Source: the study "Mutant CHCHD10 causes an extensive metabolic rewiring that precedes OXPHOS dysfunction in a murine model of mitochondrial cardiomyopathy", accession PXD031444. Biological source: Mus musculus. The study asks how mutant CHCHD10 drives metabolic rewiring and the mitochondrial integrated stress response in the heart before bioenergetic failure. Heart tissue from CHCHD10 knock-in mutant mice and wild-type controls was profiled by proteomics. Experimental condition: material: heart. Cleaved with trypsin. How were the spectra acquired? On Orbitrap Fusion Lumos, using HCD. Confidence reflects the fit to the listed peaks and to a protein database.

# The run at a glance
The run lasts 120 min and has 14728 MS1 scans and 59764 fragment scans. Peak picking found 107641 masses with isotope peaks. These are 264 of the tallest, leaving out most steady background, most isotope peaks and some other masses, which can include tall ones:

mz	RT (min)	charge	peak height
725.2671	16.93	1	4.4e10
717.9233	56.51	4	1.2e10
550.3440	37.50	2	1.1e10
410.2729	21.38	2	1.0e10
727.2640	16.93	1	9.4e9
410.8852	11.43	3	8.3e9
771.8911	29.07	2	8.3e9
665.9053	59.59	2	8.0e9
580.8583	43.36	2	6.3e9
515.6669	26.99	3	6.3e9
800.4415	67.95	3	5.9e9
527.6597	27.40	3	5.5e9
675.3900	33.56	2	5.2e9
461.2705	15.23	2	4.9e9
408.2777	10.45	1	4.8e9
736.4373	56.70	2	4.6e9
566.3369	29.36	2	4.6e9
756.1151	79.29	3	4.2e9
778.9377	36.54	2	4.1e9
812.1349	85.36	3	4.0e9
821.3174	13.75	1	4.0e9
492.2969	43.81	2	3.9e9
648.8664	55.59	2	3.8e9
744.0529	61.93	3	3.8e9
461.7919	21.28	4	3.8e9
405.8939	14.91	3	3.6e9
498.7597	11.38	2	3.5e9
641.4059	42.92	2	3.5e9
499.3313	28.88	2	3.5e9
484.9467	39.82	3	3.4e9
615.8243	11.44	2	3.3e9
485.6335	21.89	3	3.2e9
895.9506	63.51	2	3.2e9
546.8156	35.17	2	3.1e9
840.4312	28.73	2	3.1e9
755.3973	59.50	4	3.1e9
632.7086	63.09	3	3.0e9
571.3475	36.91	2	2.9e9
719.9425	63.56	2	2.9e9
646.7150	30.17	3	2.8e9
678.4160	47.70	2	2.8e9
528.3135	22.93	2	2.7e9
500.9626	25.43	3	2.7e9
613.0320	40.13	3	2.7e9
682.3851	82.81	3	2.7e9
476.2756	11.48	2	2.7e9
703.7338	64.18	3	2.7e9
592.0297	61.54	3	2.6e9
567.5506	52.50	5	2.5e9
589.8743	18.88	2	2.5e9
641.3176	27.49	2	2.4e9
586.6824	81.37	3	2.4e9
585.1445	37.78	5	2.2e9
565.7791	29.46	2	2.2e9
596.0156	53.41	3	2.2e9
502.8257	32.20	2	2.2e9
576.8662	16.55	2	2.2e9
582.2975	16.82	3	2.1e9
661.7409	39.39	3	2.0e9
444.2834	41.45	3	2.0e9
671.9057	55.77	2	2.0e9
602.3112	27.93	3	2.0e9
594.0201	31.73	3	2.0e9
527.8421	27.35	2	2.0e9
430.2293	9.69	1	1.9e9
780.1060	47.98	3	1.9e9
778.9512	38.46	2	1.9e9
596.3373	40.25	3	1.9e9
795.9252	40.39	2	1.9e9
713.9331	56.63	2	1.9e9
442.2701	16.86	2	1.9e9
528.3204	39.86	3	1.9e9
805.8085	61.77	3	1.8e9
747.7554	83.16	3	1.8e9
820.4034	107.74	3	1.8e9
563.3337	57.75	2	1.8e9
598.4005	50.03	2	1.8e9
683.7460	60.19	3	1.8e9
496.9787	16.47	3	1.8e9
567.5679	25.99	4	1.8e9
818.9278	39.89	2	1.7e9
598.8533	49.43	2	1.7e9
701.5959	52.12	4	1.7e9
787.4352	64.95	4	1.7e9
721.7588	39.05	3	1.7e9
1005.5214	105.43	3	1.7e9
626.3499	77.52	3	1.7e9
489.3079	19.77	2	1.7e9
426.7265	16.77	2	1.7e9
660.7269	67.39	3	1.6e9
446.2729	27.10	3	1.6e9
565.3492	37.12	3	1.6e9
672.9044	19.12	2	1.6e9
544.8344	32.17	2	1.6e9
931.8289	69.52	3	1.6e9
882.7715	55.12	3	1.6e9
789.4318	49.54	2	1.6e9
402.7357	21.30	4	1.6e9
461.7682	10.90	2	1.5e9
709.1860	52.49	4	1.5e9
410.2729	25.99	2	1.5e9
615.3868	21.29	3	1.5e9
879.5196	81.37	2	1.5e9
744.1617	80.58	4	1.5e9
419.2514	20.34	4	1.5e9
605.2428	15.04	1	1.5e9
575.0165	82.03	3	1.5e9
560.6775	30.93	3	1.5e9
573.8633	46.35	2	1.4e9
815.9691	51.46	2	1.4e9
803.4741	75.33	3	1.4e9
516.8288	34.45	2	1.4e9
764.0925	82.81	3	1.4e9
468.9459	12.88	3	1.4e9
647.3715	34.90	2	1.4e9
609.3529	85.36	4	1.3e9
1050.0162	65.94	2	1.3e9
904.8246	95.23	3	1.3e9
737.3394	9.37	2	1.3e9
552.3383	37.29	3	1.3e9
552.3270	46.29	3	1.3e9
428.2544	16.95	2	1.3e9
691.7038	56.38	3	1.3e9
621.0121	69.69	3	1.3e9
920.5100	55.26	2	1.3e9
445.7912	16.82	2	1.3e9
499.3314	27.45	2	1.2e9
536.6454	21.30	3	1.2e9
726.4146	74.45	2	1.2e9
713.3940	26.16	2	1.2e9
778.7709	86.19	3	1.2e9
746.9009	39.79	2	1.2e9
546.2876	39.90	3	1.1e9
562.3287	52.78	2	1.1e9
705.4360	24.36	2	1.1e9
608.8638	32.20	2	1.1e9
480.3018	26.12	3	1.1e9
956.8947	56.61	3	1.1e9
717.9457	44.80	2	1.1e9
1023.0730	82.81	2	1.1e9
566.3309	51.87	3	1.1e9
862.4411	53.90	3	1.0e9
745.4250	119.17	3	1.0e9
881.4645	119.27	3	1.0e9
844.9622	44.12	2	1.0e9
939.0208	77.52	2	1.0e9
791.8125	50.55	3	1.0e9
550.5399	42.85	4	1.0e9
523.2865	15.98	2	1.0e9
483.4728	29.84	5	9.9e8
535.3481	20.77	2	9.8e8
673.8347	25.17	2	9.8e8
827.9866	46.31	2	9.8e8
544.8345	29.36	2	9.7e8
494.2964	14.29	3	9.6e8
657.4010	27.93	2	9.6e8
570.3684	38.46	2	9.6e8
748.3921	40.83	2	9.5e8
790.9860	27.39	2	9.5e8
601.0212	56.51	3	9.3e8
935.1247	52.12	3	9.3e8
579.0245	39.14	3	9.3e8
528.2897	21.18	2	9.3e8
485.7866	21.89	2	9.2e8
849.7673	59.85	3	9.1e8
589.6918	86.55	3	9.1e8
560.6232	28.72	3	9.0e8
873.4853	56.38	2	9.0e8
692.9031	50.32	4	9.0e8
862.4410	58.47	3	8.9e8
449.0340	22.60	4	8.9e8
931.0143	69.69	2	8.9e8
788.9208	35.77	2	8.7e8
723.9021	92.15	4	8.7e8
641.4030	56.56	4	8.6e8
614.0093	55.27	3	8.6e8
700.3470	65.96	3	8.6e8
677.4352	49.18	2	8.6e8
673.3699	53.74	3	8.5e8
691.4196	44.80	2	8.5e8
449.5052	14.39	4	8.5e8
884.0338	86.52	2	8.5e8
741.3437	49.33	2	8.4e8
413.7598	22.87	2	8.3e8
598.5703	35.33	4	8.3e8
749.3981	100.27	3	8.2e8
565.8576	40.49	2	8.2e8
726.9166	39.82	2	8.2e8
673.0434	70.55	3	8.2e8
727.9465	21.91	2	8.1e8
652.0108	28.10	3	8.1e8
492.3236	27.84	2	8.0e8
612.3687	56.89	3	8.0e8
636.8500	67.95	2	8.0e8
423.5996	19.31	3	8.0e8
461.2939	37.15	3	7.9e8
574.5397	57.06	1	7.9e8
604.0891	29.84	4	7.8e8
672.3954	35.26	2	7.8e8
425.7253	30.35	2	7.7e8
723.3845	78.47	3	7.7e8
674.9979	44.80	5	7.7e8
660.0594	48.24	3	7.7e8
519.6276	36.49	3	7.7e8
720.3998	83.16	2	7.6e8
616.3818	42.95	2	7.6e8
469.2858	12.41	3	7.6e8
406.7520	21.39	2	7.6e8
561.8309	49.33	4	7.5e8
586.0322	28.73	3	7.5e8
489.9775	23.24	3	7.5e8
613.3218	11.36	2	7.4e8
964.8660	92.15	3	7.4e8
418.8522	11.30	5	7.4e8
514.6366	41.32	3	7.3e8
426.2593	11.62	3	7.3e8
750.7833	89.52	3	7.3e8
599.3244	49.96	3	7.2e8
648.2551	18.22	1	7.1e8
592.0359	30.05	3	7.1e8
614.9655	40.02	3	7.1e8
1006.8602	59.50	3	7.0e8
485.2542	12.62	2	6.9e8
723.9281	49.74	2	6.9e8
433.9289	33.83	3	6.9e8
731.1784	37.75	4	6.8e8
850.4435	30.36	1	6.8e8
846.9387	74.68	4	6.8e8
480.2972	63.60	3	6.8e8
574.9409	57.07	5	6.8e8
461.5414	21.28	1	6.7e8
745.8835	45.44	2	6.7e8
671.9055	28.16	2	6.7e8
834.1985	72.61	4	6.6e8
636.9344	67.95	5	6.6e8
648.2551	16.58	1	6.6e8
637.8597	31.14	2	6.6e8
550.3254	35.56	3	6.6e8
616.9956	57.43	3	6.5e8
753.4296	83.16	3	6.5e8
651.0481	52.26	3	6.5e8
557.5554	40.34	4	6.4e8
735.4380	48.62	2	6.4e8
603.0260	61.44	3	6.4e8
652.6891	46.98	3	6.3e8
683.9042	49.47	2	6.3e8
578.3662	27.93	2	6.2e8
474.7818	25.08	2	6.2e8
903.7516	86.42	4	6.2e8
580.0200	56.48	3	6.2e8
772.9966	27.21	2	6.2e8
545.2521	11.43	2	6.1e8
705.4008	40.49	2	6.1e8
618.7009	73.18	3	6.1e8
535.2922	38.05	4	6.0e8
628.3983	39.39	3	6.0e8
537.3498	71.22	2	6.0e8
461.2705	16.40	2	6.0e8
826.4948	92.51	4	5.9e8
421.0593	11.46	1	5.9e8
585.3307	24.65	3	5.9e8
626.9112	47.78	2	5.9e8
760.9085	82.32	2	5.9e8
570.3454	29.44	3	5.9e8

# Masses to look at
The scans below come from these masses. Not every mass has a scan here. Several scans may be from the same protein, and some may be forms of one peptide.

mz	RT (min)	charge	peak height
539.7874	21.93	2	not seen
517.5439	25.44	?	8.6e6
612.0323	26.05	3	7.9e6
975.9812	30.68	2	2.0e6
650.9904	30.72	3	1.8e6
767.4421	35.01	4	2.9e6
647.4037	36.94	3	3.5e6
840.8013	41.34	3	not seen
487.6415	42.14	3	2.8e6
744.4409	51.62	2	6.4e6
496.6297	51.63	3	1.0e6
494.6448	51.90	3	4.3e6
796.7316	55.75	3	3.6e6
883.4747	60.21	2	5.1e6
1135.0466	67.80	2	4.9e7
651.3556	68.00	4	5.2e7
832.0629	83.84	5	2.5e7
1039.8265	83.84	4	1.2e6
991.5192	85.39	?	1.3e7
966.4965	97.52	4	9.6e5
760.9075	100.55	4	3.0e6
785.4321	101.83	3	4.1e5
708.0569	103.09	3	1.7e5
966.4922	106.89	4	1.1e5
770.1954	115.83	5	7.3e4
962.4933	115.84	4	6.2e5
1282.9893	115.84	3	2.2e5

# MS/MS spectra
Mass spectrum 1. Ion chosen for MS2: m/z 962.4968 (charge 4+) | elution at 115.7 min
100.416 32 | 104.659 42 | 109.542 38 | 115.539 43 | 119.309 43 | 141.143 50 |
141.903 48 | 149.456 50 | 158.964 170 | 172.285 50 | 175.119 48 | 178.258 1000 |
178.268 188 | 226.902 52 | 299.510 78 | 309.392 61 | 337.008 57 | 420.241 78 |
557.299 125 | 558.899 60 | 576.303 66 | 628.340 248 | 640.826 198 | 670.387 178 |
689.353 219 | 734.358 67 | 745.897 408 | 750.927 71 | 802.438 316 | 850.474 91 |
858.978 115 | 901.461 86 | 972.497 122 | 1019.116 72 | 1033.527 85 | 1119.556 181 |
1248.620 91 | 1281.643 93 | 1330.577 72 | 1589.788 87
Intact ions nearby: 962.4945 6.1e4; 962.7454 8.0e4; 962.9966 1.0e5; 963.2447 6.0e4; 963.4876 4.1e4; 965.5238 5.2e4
First choice: (tmtpro)-DHLPTPGEEPLILMC(cam)GPPPMIQFAC(cam)LPNLER
Confidence in the match: probable, 90%
From: NADH-cytochrome b5 reductase 3 (Cyb5r3, Q9DCN2)
Peak annotations: y_1+ = 175.119, b_1+ = 420.241, b_2+ = 557.299, b_8++ = 576.303, y_5+ = 628.340, b_9++ = 640.826, b_3+ = 670.387, b_10++ = 689.353, b_11++ = 745.897, b_12++ = 802.438, b_5-H2O+ = 850.474, b_13++ = 858.978, y_7+ = 901.461, y_8+ = 972.497, y_9+ = 1119.556

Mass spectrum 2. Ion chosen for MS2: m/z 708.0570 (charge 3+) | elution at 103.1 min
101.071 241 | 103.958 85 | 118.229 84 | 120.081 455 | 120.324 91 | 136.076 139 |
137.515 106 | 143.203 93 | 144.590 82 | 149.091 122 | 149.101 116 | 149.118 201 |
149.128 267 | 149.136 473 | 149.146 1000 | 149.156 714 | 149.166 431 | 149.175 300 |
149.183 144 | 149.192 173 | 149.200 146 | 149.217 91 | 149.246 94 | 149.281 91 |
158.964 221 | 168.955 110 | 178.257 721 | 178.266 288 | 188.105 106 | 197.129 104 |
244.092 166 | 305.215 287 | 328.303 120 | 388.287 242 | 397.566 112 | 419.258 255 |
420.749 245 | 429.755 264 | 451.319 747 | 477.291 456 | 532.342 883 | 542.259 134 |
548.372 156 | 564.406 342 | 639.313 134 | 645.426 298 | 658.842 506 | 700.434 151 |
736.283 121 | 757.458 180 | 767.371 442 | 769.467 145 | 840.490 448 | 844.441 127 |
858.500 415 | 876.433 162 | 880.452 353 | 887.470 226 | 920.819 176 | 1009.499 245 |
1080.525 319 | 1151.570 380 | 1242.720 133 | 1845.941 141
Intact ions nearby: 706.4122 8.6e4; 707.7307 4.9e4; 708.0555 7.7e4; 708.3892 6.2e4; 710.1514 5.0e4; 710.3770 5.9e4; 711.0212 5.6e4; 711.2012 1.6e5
First choice: (tmtpro)-NLPAGTLAAEIQETFSR
Confidence in the match: secure, 99%
From: Probable RNA-binding protein 19 (Rbm19, Q8R3C6)
Peak annotations: imm(Q) = 101.071, imm(F) = 120.081, cleaved tag = 305.215, b_1+ = 419.258, b_2+ = 532.342, y_5+ = 639.313, b_4+ = 700.434, b_5+ = 757.458, y_6+ = 767.371, b_6-H2O+ = 840.490, b_6+ = 858.500, y_7+ = 880.452, y_8+ = 1009.499, y_9+ = 1080.525, y_10+ = 1151.570, b_10+ = 1242.720

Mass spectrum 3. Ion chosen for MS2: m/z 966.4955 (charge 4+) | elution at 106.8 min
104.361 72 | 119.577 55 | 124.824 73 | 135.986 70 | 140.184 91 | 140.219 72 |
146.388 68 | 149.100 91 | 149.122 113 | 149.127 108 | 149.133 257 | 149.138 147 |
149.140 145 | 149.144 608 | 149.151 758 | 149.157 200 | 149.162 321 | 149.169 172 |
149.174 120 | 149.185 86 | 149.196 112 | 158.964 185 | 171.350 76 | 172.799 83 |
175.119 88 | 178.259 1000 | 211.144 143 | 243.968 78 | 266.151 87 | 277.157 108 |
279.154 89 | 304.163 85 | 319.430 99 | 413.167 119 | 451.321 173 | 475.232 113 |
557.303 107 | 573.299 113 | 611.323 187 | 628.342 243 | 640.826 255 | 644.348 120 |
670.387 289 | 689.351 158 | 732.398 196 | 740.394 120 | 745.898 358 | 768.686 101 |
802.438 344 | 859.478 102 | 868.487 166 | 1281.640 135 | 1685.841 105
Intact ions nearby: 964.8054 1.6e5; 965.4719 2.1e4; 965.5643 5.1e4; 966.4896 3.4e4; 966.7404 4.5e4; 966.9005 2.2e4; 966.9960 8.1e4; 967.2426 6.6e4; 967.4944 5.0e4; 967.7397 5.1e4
Compared with scan 1, this peptide measures about 15.99 Da heavier. Recurring here: scan 1's b_2+, b_3+, b_9++, b_10++, b_11++, b_12++, y_1+ and y_5+.
First choice: (tmtpro)-DHLPTPGEEPLILM(ox)C(cam)GPPPMIQFAC(cam)LPNLER
Confidence in the match: uncertain, 55%
Runners-up: (tmtpro)-DHLPTPGEEPLILMC(cam)GPPPM(ox)IQFAC(cam)LPNLER - outside chance, 35%
The fragments leave the site open.
From: NADH-cytochrome b5 reductase 3 (Cyb5r3, Q9DCN2)
Peak annotations (top candidate): y_1+ = 175.119, y_4++ = 266.151, b_2++ = 279.154, y_2+ = 304.163, internal PGEE = 413.167, b_2+ = 557.303, y_5-NH3+ = 611.323, y_5+ = 628.342, b_9++ = 640.826, b_3+ = 670.387, b_10++ = 689.351, b_11++ = 745.898, b_12++ = 802.438, b_5+ = 868.487, y_14+ = 1685.841

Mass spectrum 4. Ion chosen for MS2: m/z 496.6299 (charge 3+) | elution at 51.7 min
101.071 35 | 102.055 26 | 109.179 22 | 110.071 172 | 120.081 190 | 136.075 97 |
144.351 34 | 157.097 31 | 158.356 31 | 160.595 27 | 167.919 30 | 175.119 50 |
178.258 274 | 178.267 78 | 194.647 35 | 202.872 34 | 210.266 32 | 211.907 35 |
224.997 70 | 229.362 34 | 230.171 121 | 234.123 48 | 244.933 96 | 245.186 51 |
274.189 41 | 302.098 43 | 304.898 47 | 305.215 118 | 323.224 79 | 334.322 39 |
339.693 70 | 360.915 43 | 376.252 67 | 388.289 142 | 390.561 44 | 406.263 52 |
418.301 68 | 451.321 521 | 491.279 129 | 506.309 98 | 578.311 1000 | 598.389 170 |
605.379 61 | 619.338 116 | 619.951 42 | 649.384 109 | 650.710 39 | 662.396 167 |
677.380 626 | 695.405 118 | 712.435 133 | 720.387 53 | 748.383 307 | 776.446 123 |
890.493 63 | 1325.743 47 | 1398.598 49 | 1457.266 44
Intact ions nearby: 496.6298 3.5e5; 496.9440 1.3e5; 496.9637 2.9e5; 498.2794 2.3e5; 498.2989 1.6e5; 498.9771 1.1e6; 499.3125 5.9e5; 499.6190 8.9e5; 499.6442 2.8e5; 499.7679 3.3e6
First choice: (tmtpro)-TGDVVNFK(tmtpro)
Confidence in the match: secure, 99%
From: Integrin alpha-1 (Itga1, Q3V3R4)
Peak annotations: imm(F) = 120.081, cleaved tag = 305.215, b_1+ = 406.263, y_1+ = 451.321, b_3+ = 578.311, y_2+ = 598.389, a_4+ = 649.384, b_4+ = 677.380, y_3-NH3+ = 695.405, y_3+ = 712.435, b_5+ = 776.446, b_6+ = 890.493

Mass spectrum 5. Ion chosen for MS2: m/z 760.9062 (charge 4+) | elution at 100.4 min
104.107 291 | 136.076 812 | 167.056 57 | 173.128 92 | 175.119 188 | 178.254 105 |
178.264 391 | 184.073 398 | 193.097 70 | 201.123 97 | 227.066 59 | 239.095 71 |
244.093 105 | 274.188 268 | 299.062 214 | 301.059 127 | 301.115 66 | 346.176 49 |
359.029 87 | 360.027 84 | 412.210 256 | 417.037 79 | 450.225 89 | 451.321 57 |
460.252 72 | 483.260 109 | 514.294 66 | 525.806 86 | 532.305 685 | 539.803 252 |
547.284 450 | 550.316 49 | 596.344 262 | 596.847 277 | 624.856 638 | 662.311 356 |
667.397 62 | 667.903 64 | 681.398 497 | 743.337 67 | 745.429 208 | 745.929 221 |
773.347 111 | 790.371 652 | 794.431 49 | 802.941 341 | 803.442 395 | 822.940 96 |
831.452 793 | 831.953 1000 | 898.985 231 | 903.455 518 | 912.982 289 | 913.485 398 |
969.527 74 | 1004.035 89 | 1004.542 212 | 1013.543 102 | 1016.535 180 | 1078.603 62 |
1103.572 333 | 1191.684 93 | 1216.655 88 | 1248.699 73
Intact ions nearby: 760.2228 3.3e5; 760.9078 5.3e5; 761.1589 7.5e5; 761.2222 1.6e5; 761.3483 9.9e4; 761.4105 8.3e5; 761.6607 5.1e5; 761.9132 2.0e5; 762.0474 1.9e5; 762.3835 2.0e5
First choice: (tmtpro)-RNDFQLIGIQDGYLSLLQDSGEVR
Confidence in the match: secure, 99%
From: Eukaryotic translation initiation factor 5A-1 (Eif5a, P63242)
Peak annotations: imm(Y) = 136.076, internal LS-CO = 173.128, y_1+ = 175.119, internal LS = 201.123, internal QD = 244.093, y_2+ = 274.188, internal QDG = 301.115, y_4+ = 460.252, b_5++ = 483.260, b_6++ = 539.803, y_5+ = 547.284, b_7++ = 596.344, b_7++ isotope = 596.847, b_8++ = 624.856, y_6+ = 662.311, b_9++ = 681.398, b_10++ = 745.429, b_10++ isotope = 745.929, y_7-NH3+ = 773.347, y_7+ = 790.371, b_11-NH3++ = 794.431, b_11++ = 802.941, b_11++ isotope = 803.442, b_12-NH3++ = 822.940, b_12++ = 831.452, b_12++ isotope = 831.953, y_8+ = 903.455, b_13++ = 912.982, b_13++ isotope = 913.485, b_14++ = 969.527, b_15-H2O++ = 1004.035, b_15-H2O++ isotope = 1004.542, y_9+ = 1016.535, b_6+ = 1078.603, y_10+ = 1103.572, b_7+ = 1191.684, y_11+ = 1216.655, b_8+ = 1248.699

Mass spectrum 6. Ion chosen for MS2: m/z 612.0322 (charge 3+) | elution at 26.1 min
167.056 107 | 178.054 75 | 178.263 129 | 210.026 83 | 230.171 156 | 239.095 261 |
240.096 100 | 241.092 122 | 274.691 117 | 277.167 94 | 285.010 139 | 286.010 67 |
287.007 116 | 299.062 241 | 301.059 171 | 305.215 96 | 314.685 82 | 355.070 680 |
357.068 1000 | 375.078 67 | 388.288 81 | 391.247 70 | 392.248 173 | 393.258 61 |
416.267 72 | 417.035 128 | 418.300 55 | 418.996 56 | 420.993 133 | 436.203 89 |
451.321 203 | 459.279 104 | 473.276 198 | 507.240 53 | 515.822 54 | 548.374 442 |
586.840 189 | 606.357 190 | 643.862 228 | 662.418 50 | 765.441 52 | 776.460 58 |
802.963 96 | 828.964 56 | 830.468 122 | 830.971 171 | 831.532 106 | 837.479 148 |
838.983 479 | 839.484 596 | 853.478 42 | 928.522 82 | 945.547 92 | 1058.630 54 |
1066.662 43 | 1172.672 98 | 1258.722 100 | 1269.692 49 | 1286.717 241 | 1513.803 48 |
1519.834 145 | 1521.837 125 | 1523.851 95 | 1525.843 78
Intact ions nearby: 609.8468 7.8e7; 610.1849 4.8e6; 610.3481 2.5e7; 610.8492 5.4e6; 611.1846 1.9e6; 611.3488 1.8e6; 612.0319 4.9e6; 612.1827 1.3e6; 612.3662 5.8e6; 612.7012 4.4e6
First choice: (tmtpro)-IRQNEINNPK(tmtpro)
Confidence in the match: secure, 99%
From: Splicing factor 3A subunit 1 (Sf3a1, Q8K4Z5)
Peak annotations: y_2++ = 274.691, cleaved tag = 305.215, b_1+ = 418.300, y_1+ = 451.321, b_5++ = 473.276, y_2+ = 548.374, b_7++ = 586.840, parent-NH3+++ = 606.357, b_8++ = 643.862, y_3+ = 662.418, y_4+ = 776.460, b_5-NH3+ = 928.522, b_5+ = 945.547, b_6+ = 1058.630, b_7+ = 1172.672, a_8+ = 1258.722, b_8-NH3+ = 1269.692, b_8+ = 1286.717

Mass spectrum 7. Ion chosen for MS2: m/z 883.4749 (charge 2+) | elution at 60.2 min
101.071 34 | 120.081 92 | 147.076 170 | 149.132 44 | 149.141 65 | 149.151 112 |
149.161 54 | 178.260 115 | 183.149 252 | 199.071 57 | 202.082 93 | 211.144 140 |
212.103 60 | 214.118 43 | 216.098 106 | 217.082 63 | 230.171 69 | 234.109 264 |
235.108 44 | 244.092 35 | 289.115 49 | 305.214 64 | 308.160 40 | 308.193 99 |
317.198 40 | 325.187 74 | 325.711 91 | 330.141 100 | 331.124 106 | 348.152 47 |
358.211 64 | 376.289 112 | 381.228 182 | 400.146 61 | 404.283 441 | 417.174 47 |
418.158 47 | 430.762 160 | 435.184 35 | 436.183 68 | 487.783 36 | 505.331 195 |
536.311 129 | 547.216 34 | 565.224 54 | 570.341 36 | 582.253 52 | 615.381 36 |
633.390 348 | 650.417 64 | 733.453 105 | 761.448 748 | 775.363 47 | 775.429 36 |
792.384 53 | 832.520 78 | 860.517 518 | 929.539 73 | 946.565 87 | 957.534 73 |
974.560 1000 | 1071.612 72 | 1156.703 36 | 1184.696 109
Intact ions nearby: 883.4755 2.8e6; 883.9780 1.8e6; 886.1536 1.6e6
First choice: (tmtpro)-VTQQVNPIFSNSQ
Confidence in the match: secure, 99%
From: GMP reductase 2 (Gmpr2, Q99L27)
Peak annotations: imm(Q) = 101.071, imm(F) = 120.081, y_1+ = 147.076, internal PI-CO = 183.149, internal SN = 202.082, internal PI = 211.144, internal NP = 212.103, internal VN = 214.118, y_2-H2O+ = 216.098, y_2-NH3+ = 217.082, y_2+ = 234.109, internal FS = 235.108, internal SNS = 289.115, cleaved tag = 305.214, internal NPI = 325.187, y_3-H2O+ = 330.141, y_3-NH3+ = 331.124, y_3+ = 348.152, internal PIF = 358.211, a_1+ = 376.289, b_1+ = 404.283, y_4-H2O+ = 417.174, y_4-NH3+ = 418.158, y_4+ = 435.184, internal FSNS = 436.183, b_2+ = 505.331, y_5-NH3+ = 565.224, y_5+ = 582.253, b_3-H2O+ = 615.381, b_3+ = 633.390, a_4+ = 733.453, b_4+ = 761.448, y_7-NH3+ = 775.363, y_7+ = 792.384, a_5+ = 832.520, b_5+ = 860.517, a_6+ = 946.565, b_6-NH3+ = 957.534, b_6+ = 974.560, b_7+ = 1071.612, a_8+ = 1156.703, b_8+ = 1184.696

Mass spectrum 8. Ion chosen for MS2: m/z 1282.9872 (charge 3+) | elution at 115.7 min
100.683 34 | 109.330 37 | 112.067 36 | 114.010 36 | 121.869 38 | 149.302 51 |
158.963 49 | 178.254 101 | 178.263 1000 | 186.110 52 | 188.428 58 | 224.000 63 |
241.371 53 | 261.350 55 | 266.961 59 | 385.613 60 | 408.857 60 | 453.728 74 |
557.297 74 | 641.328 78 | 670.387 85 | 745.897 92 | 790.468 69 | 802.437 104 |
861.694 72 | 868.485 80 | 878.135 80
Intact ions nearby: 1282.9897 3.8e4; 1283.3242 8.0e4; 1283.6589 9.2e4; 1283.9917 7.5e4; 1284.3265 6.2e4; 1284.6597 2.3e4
Same neutral mass as scan 1, at another charge and at about the same time. The peaks in common include scan 1's b_2+, b_3+, b_11++ and b_12++.
First choice: (tmtpro)-DHLPTPGEEPLILMC(cam)GPPPMIQFAC(cam)LPNLER
Confidence in the match: uncertain, 60%
From: NADH-cytochrome b5 reductase 3 (Cyb5r3, Q9DCN2), if the peptide is right
Peak annotations: b_2+ = 557.297, b_3+ = 670.387, b_11++ = 745.897, b_12++ = 802.437, b_5+ = 868.485

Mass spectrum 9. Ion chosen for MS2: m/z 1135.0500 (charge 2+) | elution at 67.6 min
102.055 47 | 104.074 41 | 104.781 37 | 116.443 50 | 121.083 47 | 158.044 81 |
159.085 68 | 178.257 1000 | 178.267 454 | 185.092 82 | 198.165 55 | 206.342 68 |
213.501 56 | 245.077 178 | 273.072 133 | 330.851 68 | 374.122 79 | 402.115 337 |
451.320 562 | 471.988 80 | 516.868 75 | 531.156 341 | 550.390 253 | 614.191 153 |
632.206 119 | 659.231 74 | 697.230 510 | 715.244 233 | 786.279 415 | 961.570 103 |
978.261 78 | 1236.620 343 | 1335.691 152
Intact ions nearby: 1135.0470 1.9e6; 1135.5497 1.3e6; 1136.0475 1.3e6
First choice: none found

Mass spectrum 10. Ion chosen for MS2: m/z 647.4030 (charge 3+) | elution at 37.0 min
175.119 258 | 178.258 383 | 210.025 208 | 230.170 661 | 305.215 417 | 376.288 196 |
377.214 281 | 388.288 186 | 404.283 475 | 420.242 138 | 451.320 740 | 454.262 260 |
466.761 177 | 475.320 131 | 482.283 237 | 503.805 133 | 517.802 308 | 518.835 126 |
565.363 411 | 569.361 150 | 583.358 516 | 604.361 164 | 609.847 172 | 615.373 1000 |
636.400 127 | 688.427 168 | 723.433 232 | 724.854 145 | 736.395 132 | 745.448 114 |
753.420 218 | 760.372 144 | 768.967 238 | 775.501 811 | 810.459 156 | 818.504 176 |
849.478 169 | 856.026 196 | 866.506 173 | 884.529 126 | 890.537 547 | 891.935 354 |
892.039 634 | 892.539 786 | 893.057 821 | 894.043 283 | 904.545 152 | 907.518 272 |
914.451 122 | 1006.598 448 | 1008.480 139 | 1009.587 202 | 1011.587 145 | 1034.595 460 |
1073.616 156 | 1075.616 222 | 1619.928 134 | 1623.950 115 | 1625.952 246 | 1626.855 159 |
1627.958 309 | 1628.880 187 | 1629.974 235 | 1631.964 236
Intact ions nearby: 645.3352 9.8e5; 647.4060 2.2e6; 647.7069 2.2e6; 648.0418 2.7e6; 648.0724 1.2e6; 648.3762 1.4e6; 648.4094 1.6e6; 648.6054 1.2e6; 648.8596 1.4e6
First choice: (tmtpro)-VAEK(tmtpro)EPINK(tmtpro)
Confidence in the match: secure, 99%
From: Active breakpoint cluster region-related protein (Abr, Q5SSL4)
Peak annotations: cleaved tag = 305.215, a_1+ = 376.288, b_1+ = 404.283, y_1+ = 451.320, b_2+ = 475.320, b_4++ = 518.835, y_2+ = 565.363, b_5++ = 583.358, b_3+ = 604.361, b_7++ = 688.427, b_8++ = 745.448, y_8++ = 768.967, y_4+ = 775.501, y_5+ = 904.545
Probably mixed in: (tmtpro)-RYELPAPSSGQK(tmtpro) [z=3] - y_3+ = 636.400, y_4+ = 723.433, b_3+ = 753.420, y_5+ = 810.459, b_4+ = 866.506, y_6+ = 907.518, b_6+ = 1034.595

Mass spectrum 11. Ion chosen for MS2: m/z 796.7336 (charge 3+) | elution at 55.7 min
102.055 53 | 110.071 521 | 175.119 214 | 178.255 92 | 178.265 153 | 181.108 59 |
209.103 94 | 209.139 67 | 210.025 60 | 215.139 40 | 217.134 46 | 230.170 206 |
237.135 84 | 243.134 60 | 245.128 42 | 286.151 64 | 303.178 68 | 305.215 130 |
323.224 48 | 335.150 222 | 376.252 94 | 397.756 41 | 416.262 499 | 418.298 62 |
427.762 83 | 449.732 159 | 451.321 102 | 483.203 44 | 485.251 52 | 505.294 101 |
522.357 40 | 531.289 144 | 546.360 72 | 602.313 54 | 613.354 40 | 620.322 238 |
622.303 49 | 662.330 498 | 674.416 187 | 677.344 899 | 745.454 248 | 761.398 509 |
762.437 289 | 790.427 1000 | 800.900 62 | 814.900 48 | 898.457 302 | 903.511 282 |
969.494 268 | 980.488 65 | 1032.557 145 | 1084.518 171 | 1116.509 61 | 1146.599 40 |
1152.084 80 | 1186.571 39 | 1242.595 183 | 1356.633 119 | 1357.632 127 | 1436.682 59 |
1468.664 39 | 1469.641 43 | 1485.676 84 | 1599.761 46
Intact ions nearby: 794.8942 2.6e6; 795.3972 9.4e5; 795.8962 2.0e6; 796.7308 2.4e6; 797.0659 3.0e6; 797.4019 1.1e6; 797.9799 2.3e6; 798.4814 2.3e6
First choice: (tmtpro)-AEDGILENGTDAHVMDLQR
Confidence in the match: secure, 99%
From: Isoform 2 of Leucine-rich repeat flightless-interacting protein 1 (Lrrfip1, Q3UZ39-2) (or a close relative)
Peak annotations: imm(E) = 102.055, imm(H) = 110.071, y_1+ = 175.119, internal AH-CO = 181.108, internal AH = 209.103, internal HV-CO = 209.139, internal LE-CO = 215.139, internal HV = 237.135, internal LE = 243.134, y_2-NH3+ = 286.151, y_2+ = 303.178, cleaved tag = 305.215, b_1+ = 376.252, y_3+ = 416.262, y_7++ = 449.732, internal HVMD = 483.203, y_8++ = 485.251, b_2+ = 505.294, y_4+ = 531.289, b_3-H2O+ = 602.313, b_3+ = 620.322, y_5+ = 662.330, b_4+ = 677.344, y_6+ = 761.398, a_5+ = 762.437, b_5+ = 790.427, y_7+ = 898.457, b_6+ = 903.511, y_8+ = 969.494, b_7+ = 1032.557, y_9+ = 1084.518, b_8+ = 1146.599, y_11+ = 1242.595, y_12+ = 1356.633, y_12+ isotope = 1357.632, y_13+ = 1485.676

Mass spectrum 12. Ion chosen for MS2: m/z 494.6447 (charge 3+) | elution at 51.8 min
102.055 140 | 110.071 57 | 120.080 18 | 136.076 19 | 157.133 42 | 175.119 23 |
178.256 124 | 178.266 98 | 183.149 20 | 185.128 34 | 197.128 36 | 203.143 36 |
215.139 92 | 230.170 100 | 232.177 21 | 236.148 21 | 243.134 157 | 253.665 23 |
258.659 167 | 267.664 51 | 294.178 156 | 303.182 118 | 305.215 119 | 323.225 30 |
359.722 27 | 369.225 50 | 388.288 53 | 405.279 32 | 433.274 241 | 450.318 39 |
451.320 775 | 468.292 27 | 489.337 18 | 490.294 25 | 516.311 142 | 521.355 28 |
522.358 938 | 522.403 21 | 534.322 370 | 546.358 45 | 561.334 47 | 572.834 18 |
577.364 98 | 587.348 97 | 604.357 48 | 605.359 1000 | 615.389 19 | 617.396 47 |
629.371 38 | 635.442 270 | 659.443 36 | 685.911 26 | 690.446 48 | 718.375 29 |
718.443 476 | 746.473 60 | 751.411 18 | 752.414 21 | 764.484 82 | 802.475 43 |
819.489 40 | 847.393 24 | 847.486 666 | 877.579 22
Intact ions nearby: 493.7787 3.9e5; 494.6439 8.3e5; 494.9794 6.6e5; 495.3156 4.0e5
First choice: (tmtpro)-QTALELAK(tmtpro)
Confidence in the match: secure, 99%
From: Retinol dehydrogenase 13 (Rdh13, Q8CEE7)
Peak annotations: imm(E) = 102.055, internal AL-CO = 157.133, internal AL = 185.128, internal LE-CO = 215.139, internal LE = 243.134, cleaved tag = 305.215, a_1+ = 405.279, b_1+ = 433.274, y_1+ = 451.320, b_2-H2O+ = 516.311, y_2+ = 522.358, b_2+ = 534.322, a_3+ = 577.364, b_3-H2O+ = 587.348, b_3+ = 605.359, y_3+ = 635.442, a_4+ = 690.446, b_4+ = 718.443, y_4-H2O+ = 746.473, y_4+ = 764.484, a_5+ = 819.489, b_5+ = 847.486

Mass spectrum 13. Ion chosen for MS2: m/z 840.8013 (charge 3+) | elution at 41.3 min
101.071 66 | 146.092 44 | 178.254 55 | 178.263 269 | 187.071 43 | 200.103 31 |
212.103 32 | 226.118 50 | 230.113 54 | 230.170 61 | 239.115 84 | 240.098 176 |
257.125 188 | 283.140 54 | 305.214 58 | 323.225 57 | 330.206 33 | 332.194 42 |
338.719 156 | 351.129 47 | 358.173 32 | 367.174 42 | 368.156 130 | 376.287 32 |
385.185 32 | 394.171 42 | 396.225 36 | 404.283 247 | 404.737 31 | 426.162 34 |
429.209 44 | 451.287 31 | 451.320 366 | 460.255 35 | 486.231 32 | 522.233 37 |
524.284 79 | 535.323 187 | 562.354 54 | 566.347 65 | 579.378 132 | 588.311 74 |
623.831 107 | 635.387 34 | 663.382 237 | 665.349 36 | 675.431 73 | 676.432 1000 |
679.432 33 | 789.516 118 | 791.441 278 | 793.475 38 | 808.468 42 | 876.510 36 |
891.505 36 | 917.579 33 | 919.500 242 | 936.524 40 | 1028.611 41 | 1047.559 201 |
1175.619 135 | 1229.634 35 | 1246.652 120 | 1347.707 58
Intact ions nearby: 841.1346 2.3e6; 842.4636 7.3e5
First choice: (tmtpro)-VMQQQQQATQQQLPQK(tmtpro)
Confidence in the match: secure, 99%
From: Splicing factor 3A subunit 1 (Sf3a1, Q8K4Z5)
Peak annotations: imm(Q) = 101.071, internal QA = 200.103, internal TQ-H2O = 212.103, internal PQ = 226.118, internal TQ = 230.113, internal QQ = 257.125, cleaved tag = 305.214, y_3-NH3++ = 330.206, y_3++ = 338.719, internal TQQ = 358.173, a_1+ = 376.287, internal QQQ = 385.185, b_1+ = 404.283, internal QQAT = 429.209, y_1+ = 451.320, internal TQQQ = 486.231, b_2+ = 535.323, y_2-NH3+ = 562.354, y_2+ = 579.378, a_3+ = 635.387, b_3+ = 663.382, y_3+ = 676.432, y_4+ = 789.516, b_4+ = 791.441, a_5+ = 891.505, y_5+ = 917.579, b_5+ = 919.500, y_6-NH3+ = 1028.611, b_6+ = 1047.559, b_7+ = 1175.619, b_8-NH3+ = 1229.634, b_8+ = 1246.652, b_9+ = 1347.707

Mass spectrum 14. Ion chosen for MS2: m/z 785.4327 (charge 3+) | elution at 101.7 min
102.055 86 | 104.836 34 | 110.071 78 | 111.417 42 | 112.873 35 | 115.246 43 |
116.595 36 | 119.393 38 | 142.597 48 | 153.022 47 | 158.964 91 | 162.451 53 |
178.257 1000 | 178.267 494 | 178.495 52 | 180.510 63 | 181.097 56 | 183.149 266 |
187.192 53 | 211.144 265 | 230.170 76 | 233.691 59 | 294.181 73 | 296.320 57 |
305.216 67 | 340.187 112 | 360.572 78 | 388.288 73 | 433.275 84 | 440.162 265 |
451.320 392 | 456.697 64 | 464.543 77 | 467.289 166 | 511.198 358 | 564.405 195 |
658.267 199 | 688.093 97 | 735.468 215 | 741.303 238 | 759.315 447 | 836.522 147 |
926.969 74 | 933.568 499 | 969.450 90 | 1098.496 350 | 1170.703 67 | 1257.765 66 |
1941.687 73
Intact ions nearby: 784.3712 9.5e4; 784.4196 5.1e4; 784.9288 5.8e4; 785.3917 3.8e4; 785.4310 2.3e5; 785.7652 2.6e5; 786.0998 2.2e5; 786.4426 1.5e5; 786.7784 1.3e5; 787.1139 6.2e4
First choice: (ac)-MEHAFTPLEPLLPTGNLK(tmtpro)
Confidence in the match: secure, 99%
From: Thiamine pyrophosphokinase 1 (Tpk1, Q9R0M5)
Peak annotations: imm(E) = 102.055, imm(H) = 110.071, internal PL-CO = 183.149, internal PL = 211.144, cleaved tag = 305.216, internal PLE = 340.187, b_3+ = 440.162, y_1+ = 451.320, y_6++ = 467.289, b_4+ = 511.198, y_2+ = 564.405, b_5+ = 658.267, y_4+ = 735.468, b_6-H2O+ = 741.303, b_6+ = 759.315, y_5+ = 836.522, y_6+ = 933.568, b_8+ = 969.450, b_9+ = 1098.496

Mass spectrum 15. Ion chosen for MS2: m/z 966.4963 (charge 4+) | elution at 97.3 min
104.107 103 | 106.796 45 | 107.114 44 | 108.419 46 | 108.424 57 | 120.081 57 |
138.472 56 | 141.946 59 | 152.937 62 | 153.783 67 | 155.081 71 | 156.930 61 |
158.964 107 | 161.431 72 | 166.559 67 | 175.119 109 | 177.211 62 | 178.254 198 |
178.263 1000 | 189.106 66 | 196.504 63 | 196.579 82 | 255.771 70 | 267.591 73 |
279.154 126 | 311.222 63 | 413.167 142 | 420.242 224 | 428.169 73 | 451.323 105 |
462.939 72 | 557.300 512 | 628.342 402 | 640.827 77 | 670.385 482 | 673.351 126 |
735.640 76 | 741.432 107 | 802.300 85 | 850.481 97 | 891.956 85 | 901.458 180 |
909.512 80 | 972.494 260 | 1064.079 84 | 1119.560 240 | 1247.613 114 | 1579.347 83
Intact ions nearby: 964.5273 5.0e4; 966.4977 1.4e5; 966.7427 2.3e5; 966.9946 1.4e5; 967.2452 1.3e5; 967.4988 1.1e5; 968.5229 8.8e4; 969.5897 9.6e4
Against scan 1, the neutral mass is about 16.00 Da heavier. Shared peaks include that scan's b_2+, b_3+, b_9++, y_1+, y_5+, y_7+, y_8+ and y_9+.
First choice: (tmtpro)-DHLPTPGEEPLILM(ox)C(cam)GPPPMIQFAC(cam)LPNLER
Confidence in the match: favoured, 70%
Runners-up: (tmtpro)-DHLPTPGEEPLILMC(cam)GPPPM(ox)IQFAC(cam)LPNLER - outside chance, 20%
The fragments leave the site open.
From: NADH-cytochrome b5 reductase 3 (Cyb5r3, Q9DCN2)
Peak annotations (top candidate): imm(F) = 120.081, internal PG = 155.081, y_1+ = 175.119, b_2++ = 279.154, internal PGEE = 413.167, b_1+ = 420.242, b_2+ = 557.300, y_5+ = 628.342, b_9++ = 640.827, b_3+ = 670.385, y_6+ = 741.432, b_5-H2O+ = 850.481, y_15++ = 891.956, y_7+ = 901.458, y_8+ = 972.494, y_9+ = 1119.560, y_10+ = 1247.613

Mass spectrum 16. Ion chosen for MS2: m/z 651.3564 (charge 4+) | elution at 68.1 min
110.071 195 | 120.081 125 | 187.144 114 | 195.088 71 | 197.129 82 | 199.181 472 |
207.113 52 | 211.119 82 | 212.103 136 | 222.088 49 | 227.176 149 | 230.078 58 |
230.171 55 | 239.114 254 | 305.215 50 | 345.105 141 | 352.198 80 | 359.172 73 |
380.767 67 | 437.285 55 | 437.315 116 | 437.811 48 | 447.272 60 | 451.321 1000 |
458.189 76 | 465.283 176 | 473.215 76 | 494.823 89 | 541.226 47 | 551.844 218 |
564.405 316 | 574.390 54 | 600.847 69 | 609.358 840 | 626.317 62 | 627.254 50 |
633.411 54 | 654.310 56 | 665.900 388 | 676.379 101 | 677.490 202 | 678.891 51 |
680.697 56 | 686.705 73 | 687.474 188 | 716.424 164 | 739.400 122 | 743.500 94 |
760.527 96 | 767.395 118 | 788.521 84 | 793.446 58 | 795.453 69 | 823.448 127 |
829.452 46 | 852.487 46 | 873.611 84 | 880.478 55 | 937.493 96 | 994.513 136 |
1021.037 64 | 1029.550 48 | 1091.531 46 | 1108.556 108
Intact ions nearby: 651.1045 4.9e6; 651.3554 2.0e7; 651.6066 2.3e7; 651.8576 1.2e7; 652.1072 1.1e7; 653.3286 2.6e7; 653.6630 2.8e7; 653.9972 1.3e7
First choice: no confident match

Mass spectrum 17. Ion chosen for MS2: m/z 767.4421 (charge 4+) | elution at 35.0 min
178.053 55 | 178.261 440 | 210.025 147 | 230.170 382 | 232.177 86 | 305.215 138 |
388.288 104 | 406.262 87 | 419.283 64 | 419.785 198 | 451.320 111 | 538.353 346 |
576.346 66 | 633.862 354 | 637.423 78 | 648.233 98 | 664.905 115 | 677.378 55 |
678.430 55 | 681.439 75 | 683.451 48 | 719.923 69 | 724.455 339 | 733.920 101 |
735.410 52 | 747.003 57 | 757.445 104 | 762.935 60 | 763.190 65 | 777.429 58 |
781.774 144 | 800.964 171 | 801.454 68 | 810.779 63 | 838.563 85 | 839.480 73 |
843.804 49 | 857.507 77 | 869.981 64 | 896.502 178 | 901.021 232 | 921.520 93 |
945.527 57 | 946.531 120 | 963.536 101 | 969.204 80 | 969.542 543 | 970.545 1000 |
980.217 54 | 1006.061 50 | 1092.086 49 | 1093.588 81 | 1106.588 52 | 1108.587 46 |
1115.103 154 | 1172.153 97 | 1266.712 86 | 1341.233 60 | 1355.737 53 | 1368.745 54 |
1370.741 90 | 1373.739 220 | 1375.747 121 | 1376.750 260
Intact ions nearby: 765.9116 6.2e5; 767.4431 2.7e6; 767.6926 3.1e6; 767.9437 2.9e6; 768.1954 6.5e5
First choice: (tmtpro)-TK(tmtpro)PSEDSLSGQK(tmtpro)GDSVSK(tmtpro)
Confidence in the match: secure, 99%
From: FMR1 autosomal homolog 2 (Fxr2, A0A991EKZ2)
Peak annotations: cleaved tag = 305.215, b_1+ = 406.262, b_2++ = 419.785, y_1+ = 451.320, y_2+ = 538.353, b_5++ = 576.346, b_6++ = 633.862, y_3+ = 637.423, y_7++ = 664.905, b_7++ = 677.378, y_8-H2O++ = 719.923, y_4+ = 724.455, b_8++ = 733.920, y_9++ = 757.445, parent-H2O++++ = 762.935, parent-NH3++++ = 763.190, b_9++ = 777.429, b_14+++ = 781.774, y_10++ = 800.964, b_15+++ = 810.779, b_2+ = 838.563, y_5+ = 839.480, b_16+++ = 843.804, y_11++ = 857.507, b_11++ = 869.981, y_6+ = 896.502, y_12++ = 901.021, y_16-NH3++ = 1106.588, y_16++ = 1115.103, b_14++ = 1172.153, b_6+ = 1266.712

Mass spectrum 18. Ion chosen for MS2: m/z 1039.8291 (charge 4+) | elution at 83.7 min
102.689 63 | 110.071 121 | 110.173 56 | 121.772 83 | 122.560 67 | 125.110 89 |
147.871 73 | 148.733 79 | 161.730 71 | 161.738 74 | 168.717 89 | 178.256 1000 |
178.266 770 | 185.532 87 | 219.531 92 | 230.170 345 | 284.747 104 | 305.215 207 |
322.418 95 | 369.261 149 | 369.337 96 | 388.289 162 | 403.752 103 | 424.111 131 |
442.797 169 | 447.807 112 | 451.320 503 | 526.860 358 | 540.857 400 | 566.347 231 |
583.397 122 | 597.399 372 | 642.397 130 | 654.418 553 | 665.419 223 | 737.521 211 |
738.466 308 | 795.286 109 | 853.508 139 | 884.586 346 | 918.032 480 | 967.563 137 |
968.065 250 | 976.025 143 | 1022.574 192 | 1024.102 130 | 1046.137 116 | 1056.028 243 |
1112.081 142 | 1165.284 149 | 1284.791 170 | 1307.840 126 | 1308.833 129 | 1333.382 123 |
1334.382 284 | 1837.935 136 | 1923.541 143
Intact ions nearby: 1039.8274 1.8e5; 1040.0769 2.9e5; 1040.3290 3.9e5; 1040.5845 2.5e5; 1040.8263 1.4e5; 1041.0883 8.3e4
First choice: (tmtpro)-K(tmtpro)FPVLNPATEEVIC(cam)HVEEGDK(tmtpro)ADVDK(tmtpro)
Confidence in the match: secure, 99%
From: Aldehyde dehydrogenase 1A1 (Aldh1a1, P24549) (or a close relative)
Peak annotations: imm(H) = 110.071, cleaved tag = 305.215, b_1++ = 369.261, b_2++ = 442.797, y_1+ = 451.320, b_4++ = 540.857, y_2+ = 566.347, b_5++ = 597.399, y_6++ = 642.397, b_6++ = 654.418, y_3+ = 665.419, b_1+ = 737.521, b_8++ = 738.466, b_10++ = 853.508, b_2+ = 884.586, b_11++ = 918.032, b_12++ = 967.563, b_12++ isotope = 968.065, b_13++ = 1024.102, y_14++ = 1112.081, b_6+ = 1307.840, b_6+ isotope = 1308.833

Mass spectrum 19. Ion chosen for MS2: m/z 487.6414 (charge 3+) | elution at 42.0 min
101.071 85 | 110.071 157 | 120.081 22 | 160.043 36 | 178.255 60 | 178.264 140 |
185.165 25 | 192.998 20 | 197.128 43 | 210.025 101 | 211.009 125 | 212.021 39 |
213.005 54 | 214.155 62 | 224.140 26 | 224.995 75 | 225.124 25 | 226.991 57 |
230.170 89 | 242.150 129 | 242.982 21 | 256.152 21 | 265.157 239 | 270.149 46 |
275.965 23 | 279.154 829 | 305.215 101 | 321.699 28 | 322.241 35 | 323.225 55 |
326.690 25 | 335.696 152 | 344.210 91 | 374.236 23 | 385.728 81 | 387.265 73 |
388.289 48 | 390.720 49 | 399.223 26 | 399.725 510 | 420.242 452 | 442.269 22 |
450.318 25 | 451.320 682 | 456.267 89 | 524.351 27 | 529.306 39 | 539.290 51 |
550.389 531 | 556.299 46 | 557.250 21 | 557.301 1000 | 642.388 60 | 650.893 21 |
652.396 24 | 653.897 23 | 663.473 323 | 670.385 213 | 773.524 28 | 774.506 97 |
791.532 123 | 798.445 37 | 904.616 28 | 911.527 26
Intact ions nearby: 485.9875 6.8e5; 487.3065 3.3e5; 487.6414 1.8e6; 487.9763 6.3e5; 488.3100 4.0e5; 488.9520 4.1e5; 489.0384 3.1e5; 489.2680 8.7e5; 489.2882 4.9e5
First choice: (tmtpro)-N(deam)HIQLVK(tmtpro)
Confidence in the match: secure, 99%
From: Diablo IAP-binding mitochondrial protein (Diablo, Q9JIQ3)
Peak annotations: imm(Q) = 101.071, imm(H) = 110.071, internal IQ-CO = 214.155, internal IQ = 242.150, b_2-H2O++ = 270.149, b_2++ = 279.154, cleaved tag = 305.215, b_3-H2O++ = 326.690, b_3++ = 335.696, b_4-H2O++ = 390.720, b_4++ = 399.725, b_1+ = 420.242, y_1+ = 451.320, b_5++ = 456.267, a_2+ = 529.306, b_2-H2O+ = 539.290, y_2+ = 550.389, b_2+ = 557.301, a_3+ = 642.388, y_3+ = 663.473, b_3+ = 670.385, y_4-H2O+ = 773.524, y_4-NH3+ = 774.506, y_4+ = 791.532, b_4+ = 798.445, y_5+ = 904.616, b_5+ = 911.527

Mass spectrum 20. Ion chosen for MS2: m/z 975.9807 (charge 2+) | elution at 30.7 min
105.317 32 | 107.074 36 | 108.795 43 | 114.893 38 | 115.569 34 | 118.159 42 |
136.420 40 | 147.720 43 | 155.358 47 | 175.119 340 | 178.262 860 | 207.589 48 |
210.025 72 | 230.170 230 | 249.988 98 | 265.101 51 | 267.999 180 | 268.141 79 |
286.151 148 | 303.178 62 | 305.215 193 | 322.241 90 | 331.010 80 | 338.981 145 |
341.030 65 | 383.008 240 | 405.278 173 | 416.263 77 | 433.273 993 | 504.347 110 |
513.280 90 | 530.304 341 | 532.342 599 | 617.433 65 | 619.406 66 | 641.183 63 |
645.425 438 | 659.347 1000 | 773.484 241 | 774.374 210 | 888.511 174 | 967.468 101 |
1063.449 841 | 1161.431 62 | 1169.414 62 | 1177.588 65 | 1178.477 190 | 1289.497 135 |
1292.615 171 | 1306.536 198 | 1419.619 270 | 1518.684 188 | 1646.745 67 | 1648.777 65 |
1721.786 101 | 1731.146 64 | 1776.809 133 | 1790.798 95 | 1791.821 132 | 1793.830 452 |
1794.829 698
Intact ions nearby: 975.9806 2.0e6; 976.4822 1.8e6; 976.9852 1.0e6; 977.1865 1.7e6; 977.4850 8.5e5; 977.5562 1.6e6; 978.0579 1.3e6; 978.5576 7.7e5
First choice: (tmtpro)-QVIQDC(cam)EDENIQR
Confidence in the match: secure, 99%
From: Integrin alpha-1 (Itga1, Q3V3R4)
Peak annotations: y_1+ = 175.119, y_2-NH3+ = 286.151, y_2+ = 303.178, cleaved tag = 305.215, a_1+ = 405.278, y_3+ = 416.263, b_1+ = 433.273, a_2+ = 504.347, y_4-NH3+ = 513.280, y_4+ = 530.304, b_2+ = 532.342, a_3+ = 617.433, b_3+ = 645.425, y_5+ = 659.347, b_4+ = 773.484, y_6+ = 774.374, b_5+ = 888.511, parent-NH3++ = 967.468, y_8+ = 1063.449, b_7+ = 1177.588, y_9+ = 1178.477, y_10-NH3+ = 1289.497, b_8+ = 1292.615, y_10+ = 1306.536, y_11+ = 1419.619, y_12+ = 1518.684, b_11+ = 1648.777

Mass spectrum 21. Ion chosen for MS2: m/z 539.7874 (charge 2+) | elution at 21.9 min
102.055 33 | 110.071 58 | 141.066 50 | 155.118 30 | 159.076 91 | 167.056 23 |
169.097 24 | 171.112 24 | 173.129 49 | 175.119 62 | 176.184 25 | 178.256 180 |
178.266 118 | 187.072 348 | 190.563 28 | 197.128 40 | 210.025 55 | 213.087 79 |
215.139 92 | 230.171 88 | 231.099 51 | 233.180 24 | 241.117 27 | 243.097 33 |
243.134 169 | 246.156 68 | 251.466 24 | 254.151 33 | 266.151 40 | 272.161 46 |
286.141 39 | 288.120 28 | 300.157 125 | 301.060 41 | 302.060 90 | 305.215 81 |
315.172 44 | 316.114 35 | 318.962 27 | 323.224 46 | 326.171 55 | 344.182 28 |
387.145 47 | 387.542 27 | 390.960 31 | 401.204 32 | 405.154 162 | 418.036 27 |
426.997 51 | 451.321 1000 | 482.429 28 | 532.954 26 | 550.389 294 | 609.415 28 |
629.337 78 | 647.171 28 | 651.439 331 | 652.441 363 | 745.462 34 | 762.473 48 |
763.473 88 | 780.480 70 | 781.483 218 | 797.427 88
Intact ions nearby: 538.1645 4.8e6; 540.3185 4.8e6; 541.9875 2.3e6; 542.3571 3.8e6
First choice: no confident match

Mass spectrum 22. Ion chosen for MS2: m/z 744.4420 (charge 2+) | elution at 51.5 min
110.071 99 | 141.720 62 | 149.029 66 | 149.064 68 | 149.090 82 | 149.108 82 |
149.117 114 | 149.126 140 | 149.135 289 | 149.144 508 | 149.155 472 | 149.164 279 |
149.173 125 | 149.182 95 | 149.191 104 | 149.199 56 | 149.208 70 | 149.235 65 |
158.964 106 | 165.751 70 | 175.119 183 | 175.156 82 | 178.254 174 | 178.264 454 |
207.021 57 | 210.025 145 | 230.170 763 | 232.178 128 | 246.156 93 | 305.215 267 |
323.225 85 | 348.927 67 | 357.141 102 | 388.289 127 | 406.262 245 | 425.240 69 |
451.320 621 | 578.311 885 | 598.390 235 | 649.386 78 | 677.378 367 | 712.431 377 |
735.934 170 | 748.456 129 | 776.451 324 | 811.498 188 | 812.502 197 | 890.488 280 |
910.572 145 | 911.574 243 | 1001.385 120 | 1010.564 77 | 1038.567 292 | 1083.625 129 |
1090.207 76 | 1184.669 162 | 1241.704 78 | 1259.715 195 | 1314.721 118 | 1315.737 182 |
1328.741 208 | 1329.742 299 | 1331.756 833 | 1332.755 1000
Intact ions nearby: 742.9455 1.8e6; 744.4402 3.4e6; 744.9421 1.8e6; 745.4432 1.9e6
Same neutral mass as scan 4, in a different charge state and at about the same time. Shared peaks include scan 4's b_1+, b_3+, b_4+, b_5+, b_6+, y_1+, y_2+ and y_3+.
First choice: (tmtpro)-TGDVVNFK(tmtpro)
Confidence in the match: secure, 99%
From: Integrin alpha-1 (Itga1, Q3V3R4)
Peak annotations: cleaved tag = 305.215, b_1+ = 406.262, y_1+ = 451.320, b_3+ = 578.311, y_2+ = 598.390, a_4+ = 649.386, b_4+ = 677.378, y_3+ = 712.431, parent-NH3++ = 735.934, a_5+ = 748.456, b_5+ = 776.451, y_4+ = 811.498, y_4+ isotope = 812.502, b_6+ = 890.488, y_5+ = 910.572

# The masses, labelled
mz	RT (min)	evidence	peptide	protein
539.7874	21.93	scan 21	unknown	-
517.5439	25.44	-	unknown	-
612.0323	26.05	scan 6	(tmtpro)-IRQNEINNPK(tmtpro)	Sf3a1
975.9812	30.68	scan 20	(tmtpro)-QVIQDC(cam)EDENIQR	Itga1
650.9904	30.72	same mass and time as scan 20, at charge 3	(tmtpro)-QVIQDC(cam)EDENIQR	Itga1
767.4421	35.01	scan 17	(tmtpro)-TK(tmtpro)PSEDSLSGQK(tmtpro)GDSVSK(tmtpro)	Fxr2
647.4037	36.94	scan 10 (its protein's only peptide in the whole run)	(tmtpro)-VAEK(tmtpro)EPINK(tmtpro)	Abr (rests on one peptide)
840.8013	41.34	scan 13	(tmtpro)-VMQQQQQATQQQLPQK(tmtpro)	Sf3a1
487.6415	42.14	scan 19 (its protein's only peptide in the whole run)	(tmtpro)-N(deam)HIQLVK(tmtpro)	Diablo (rests on one peptide)
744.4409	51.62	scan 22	(tmtpro)-TGDVVNFK(tmtpro)	Itga1
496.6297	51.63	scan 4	(tmtpro)-TGDVVNFK(tmtpro)	Itga1
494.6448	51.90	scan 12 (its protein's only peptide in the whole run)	(tmtpro)-QTALELAK(tmtpro)	Rdh13 (rests on one peptide)
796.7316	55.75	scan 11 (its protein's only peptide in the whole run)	(tmtpro)-AEDGILENGTDAHVMDLQR	Lrrfip1 (or a close relative) (rests on one peptide)
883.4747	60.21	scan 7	(tmtpro)-VTQQVNPIFSNSQ	Gmpr2
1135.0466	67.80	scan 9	unknown	-
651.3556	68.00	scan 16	unknown	-
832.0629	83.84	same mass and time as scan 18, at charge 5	(tmtpro)-K(tmtpro)FPVLNPATEEVIC(cam)HVEEGDK(tmtpro)ADVDK(tmtpro)	Aldh1a1 (or a close relative)
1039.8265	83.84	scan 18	(tmtpro)-K(tmtpro)FPVLNPATEEVIC(cam)HVEEGDK(tmtpro)ADVDK(tmtpro)	Aldh1a1 (or a close relative)
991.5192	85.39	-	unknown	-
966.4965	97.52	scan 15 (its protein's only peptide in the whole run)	(tmtpro)-DHLPTPGEEPLILM(ox)C(cam)GPPPMIQFAC(cam)LPNLER (site uncertain)	Cyb5r3 (rests on one peptide)
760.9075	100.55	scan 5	(tmtpro)-RNDFQLIGIQDGYLSLLQDSGEVR	Eif5a
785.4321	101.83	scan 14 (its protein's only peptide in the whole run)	(ac)-MEHAFTPLEPLLPTGNLK(tmtpro)	Tpk1 (rests on one peptide)
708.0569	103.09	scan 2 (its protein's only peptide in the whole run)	(tmtpro)-NLPAGTLAAEIQETFSR	Rbm19 (rests on one peptide)
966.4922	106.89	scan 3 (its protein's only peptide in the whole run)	(tmtpro)-DHLPTPGEEPLILM(ox)C(cam)GPPPMIQFAC(cam)LPNLER (site uncertain)	Cyb5r3 (rests on one peptide)
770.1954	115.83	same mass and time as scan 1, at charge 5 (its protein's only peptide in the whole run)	(tmtpro)-DHLPTPGEEPLILMC(cam)GPPPMIQFAC(cam)LPNLER	Cyb5r3 (rests on one peptide)
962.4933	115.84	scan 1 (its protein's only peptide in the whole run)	(tmtpro)-DHLPTPGEEPLILMC(cam)GPPPMIQFAC(cam)LPNLER	Cyb5r3 (rests on one peptide)
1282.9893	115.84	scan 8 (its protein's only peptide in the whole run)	(tmtpro)-DHLPTPGEEPLILMC(cam)GPPPMIQFAC(cam)LPNLER (uncertain)	Cyb5r3, if the peptide is right (rests on one peptide)

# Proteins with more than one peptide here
- Scans 4, 20 and 22: 2 peptides of Integrin alpha-1 (Itga1, Q3V3R4). These scans cover residues 292-304 and 894-901 of its 1179 residues.
- Scans 6 and 13: 2 peptides of Splicing factor 3A subunit 1 (Sf3a1, Q8K4Z5). These scans cover residues 71-80 and 116-131 of its 791 residues.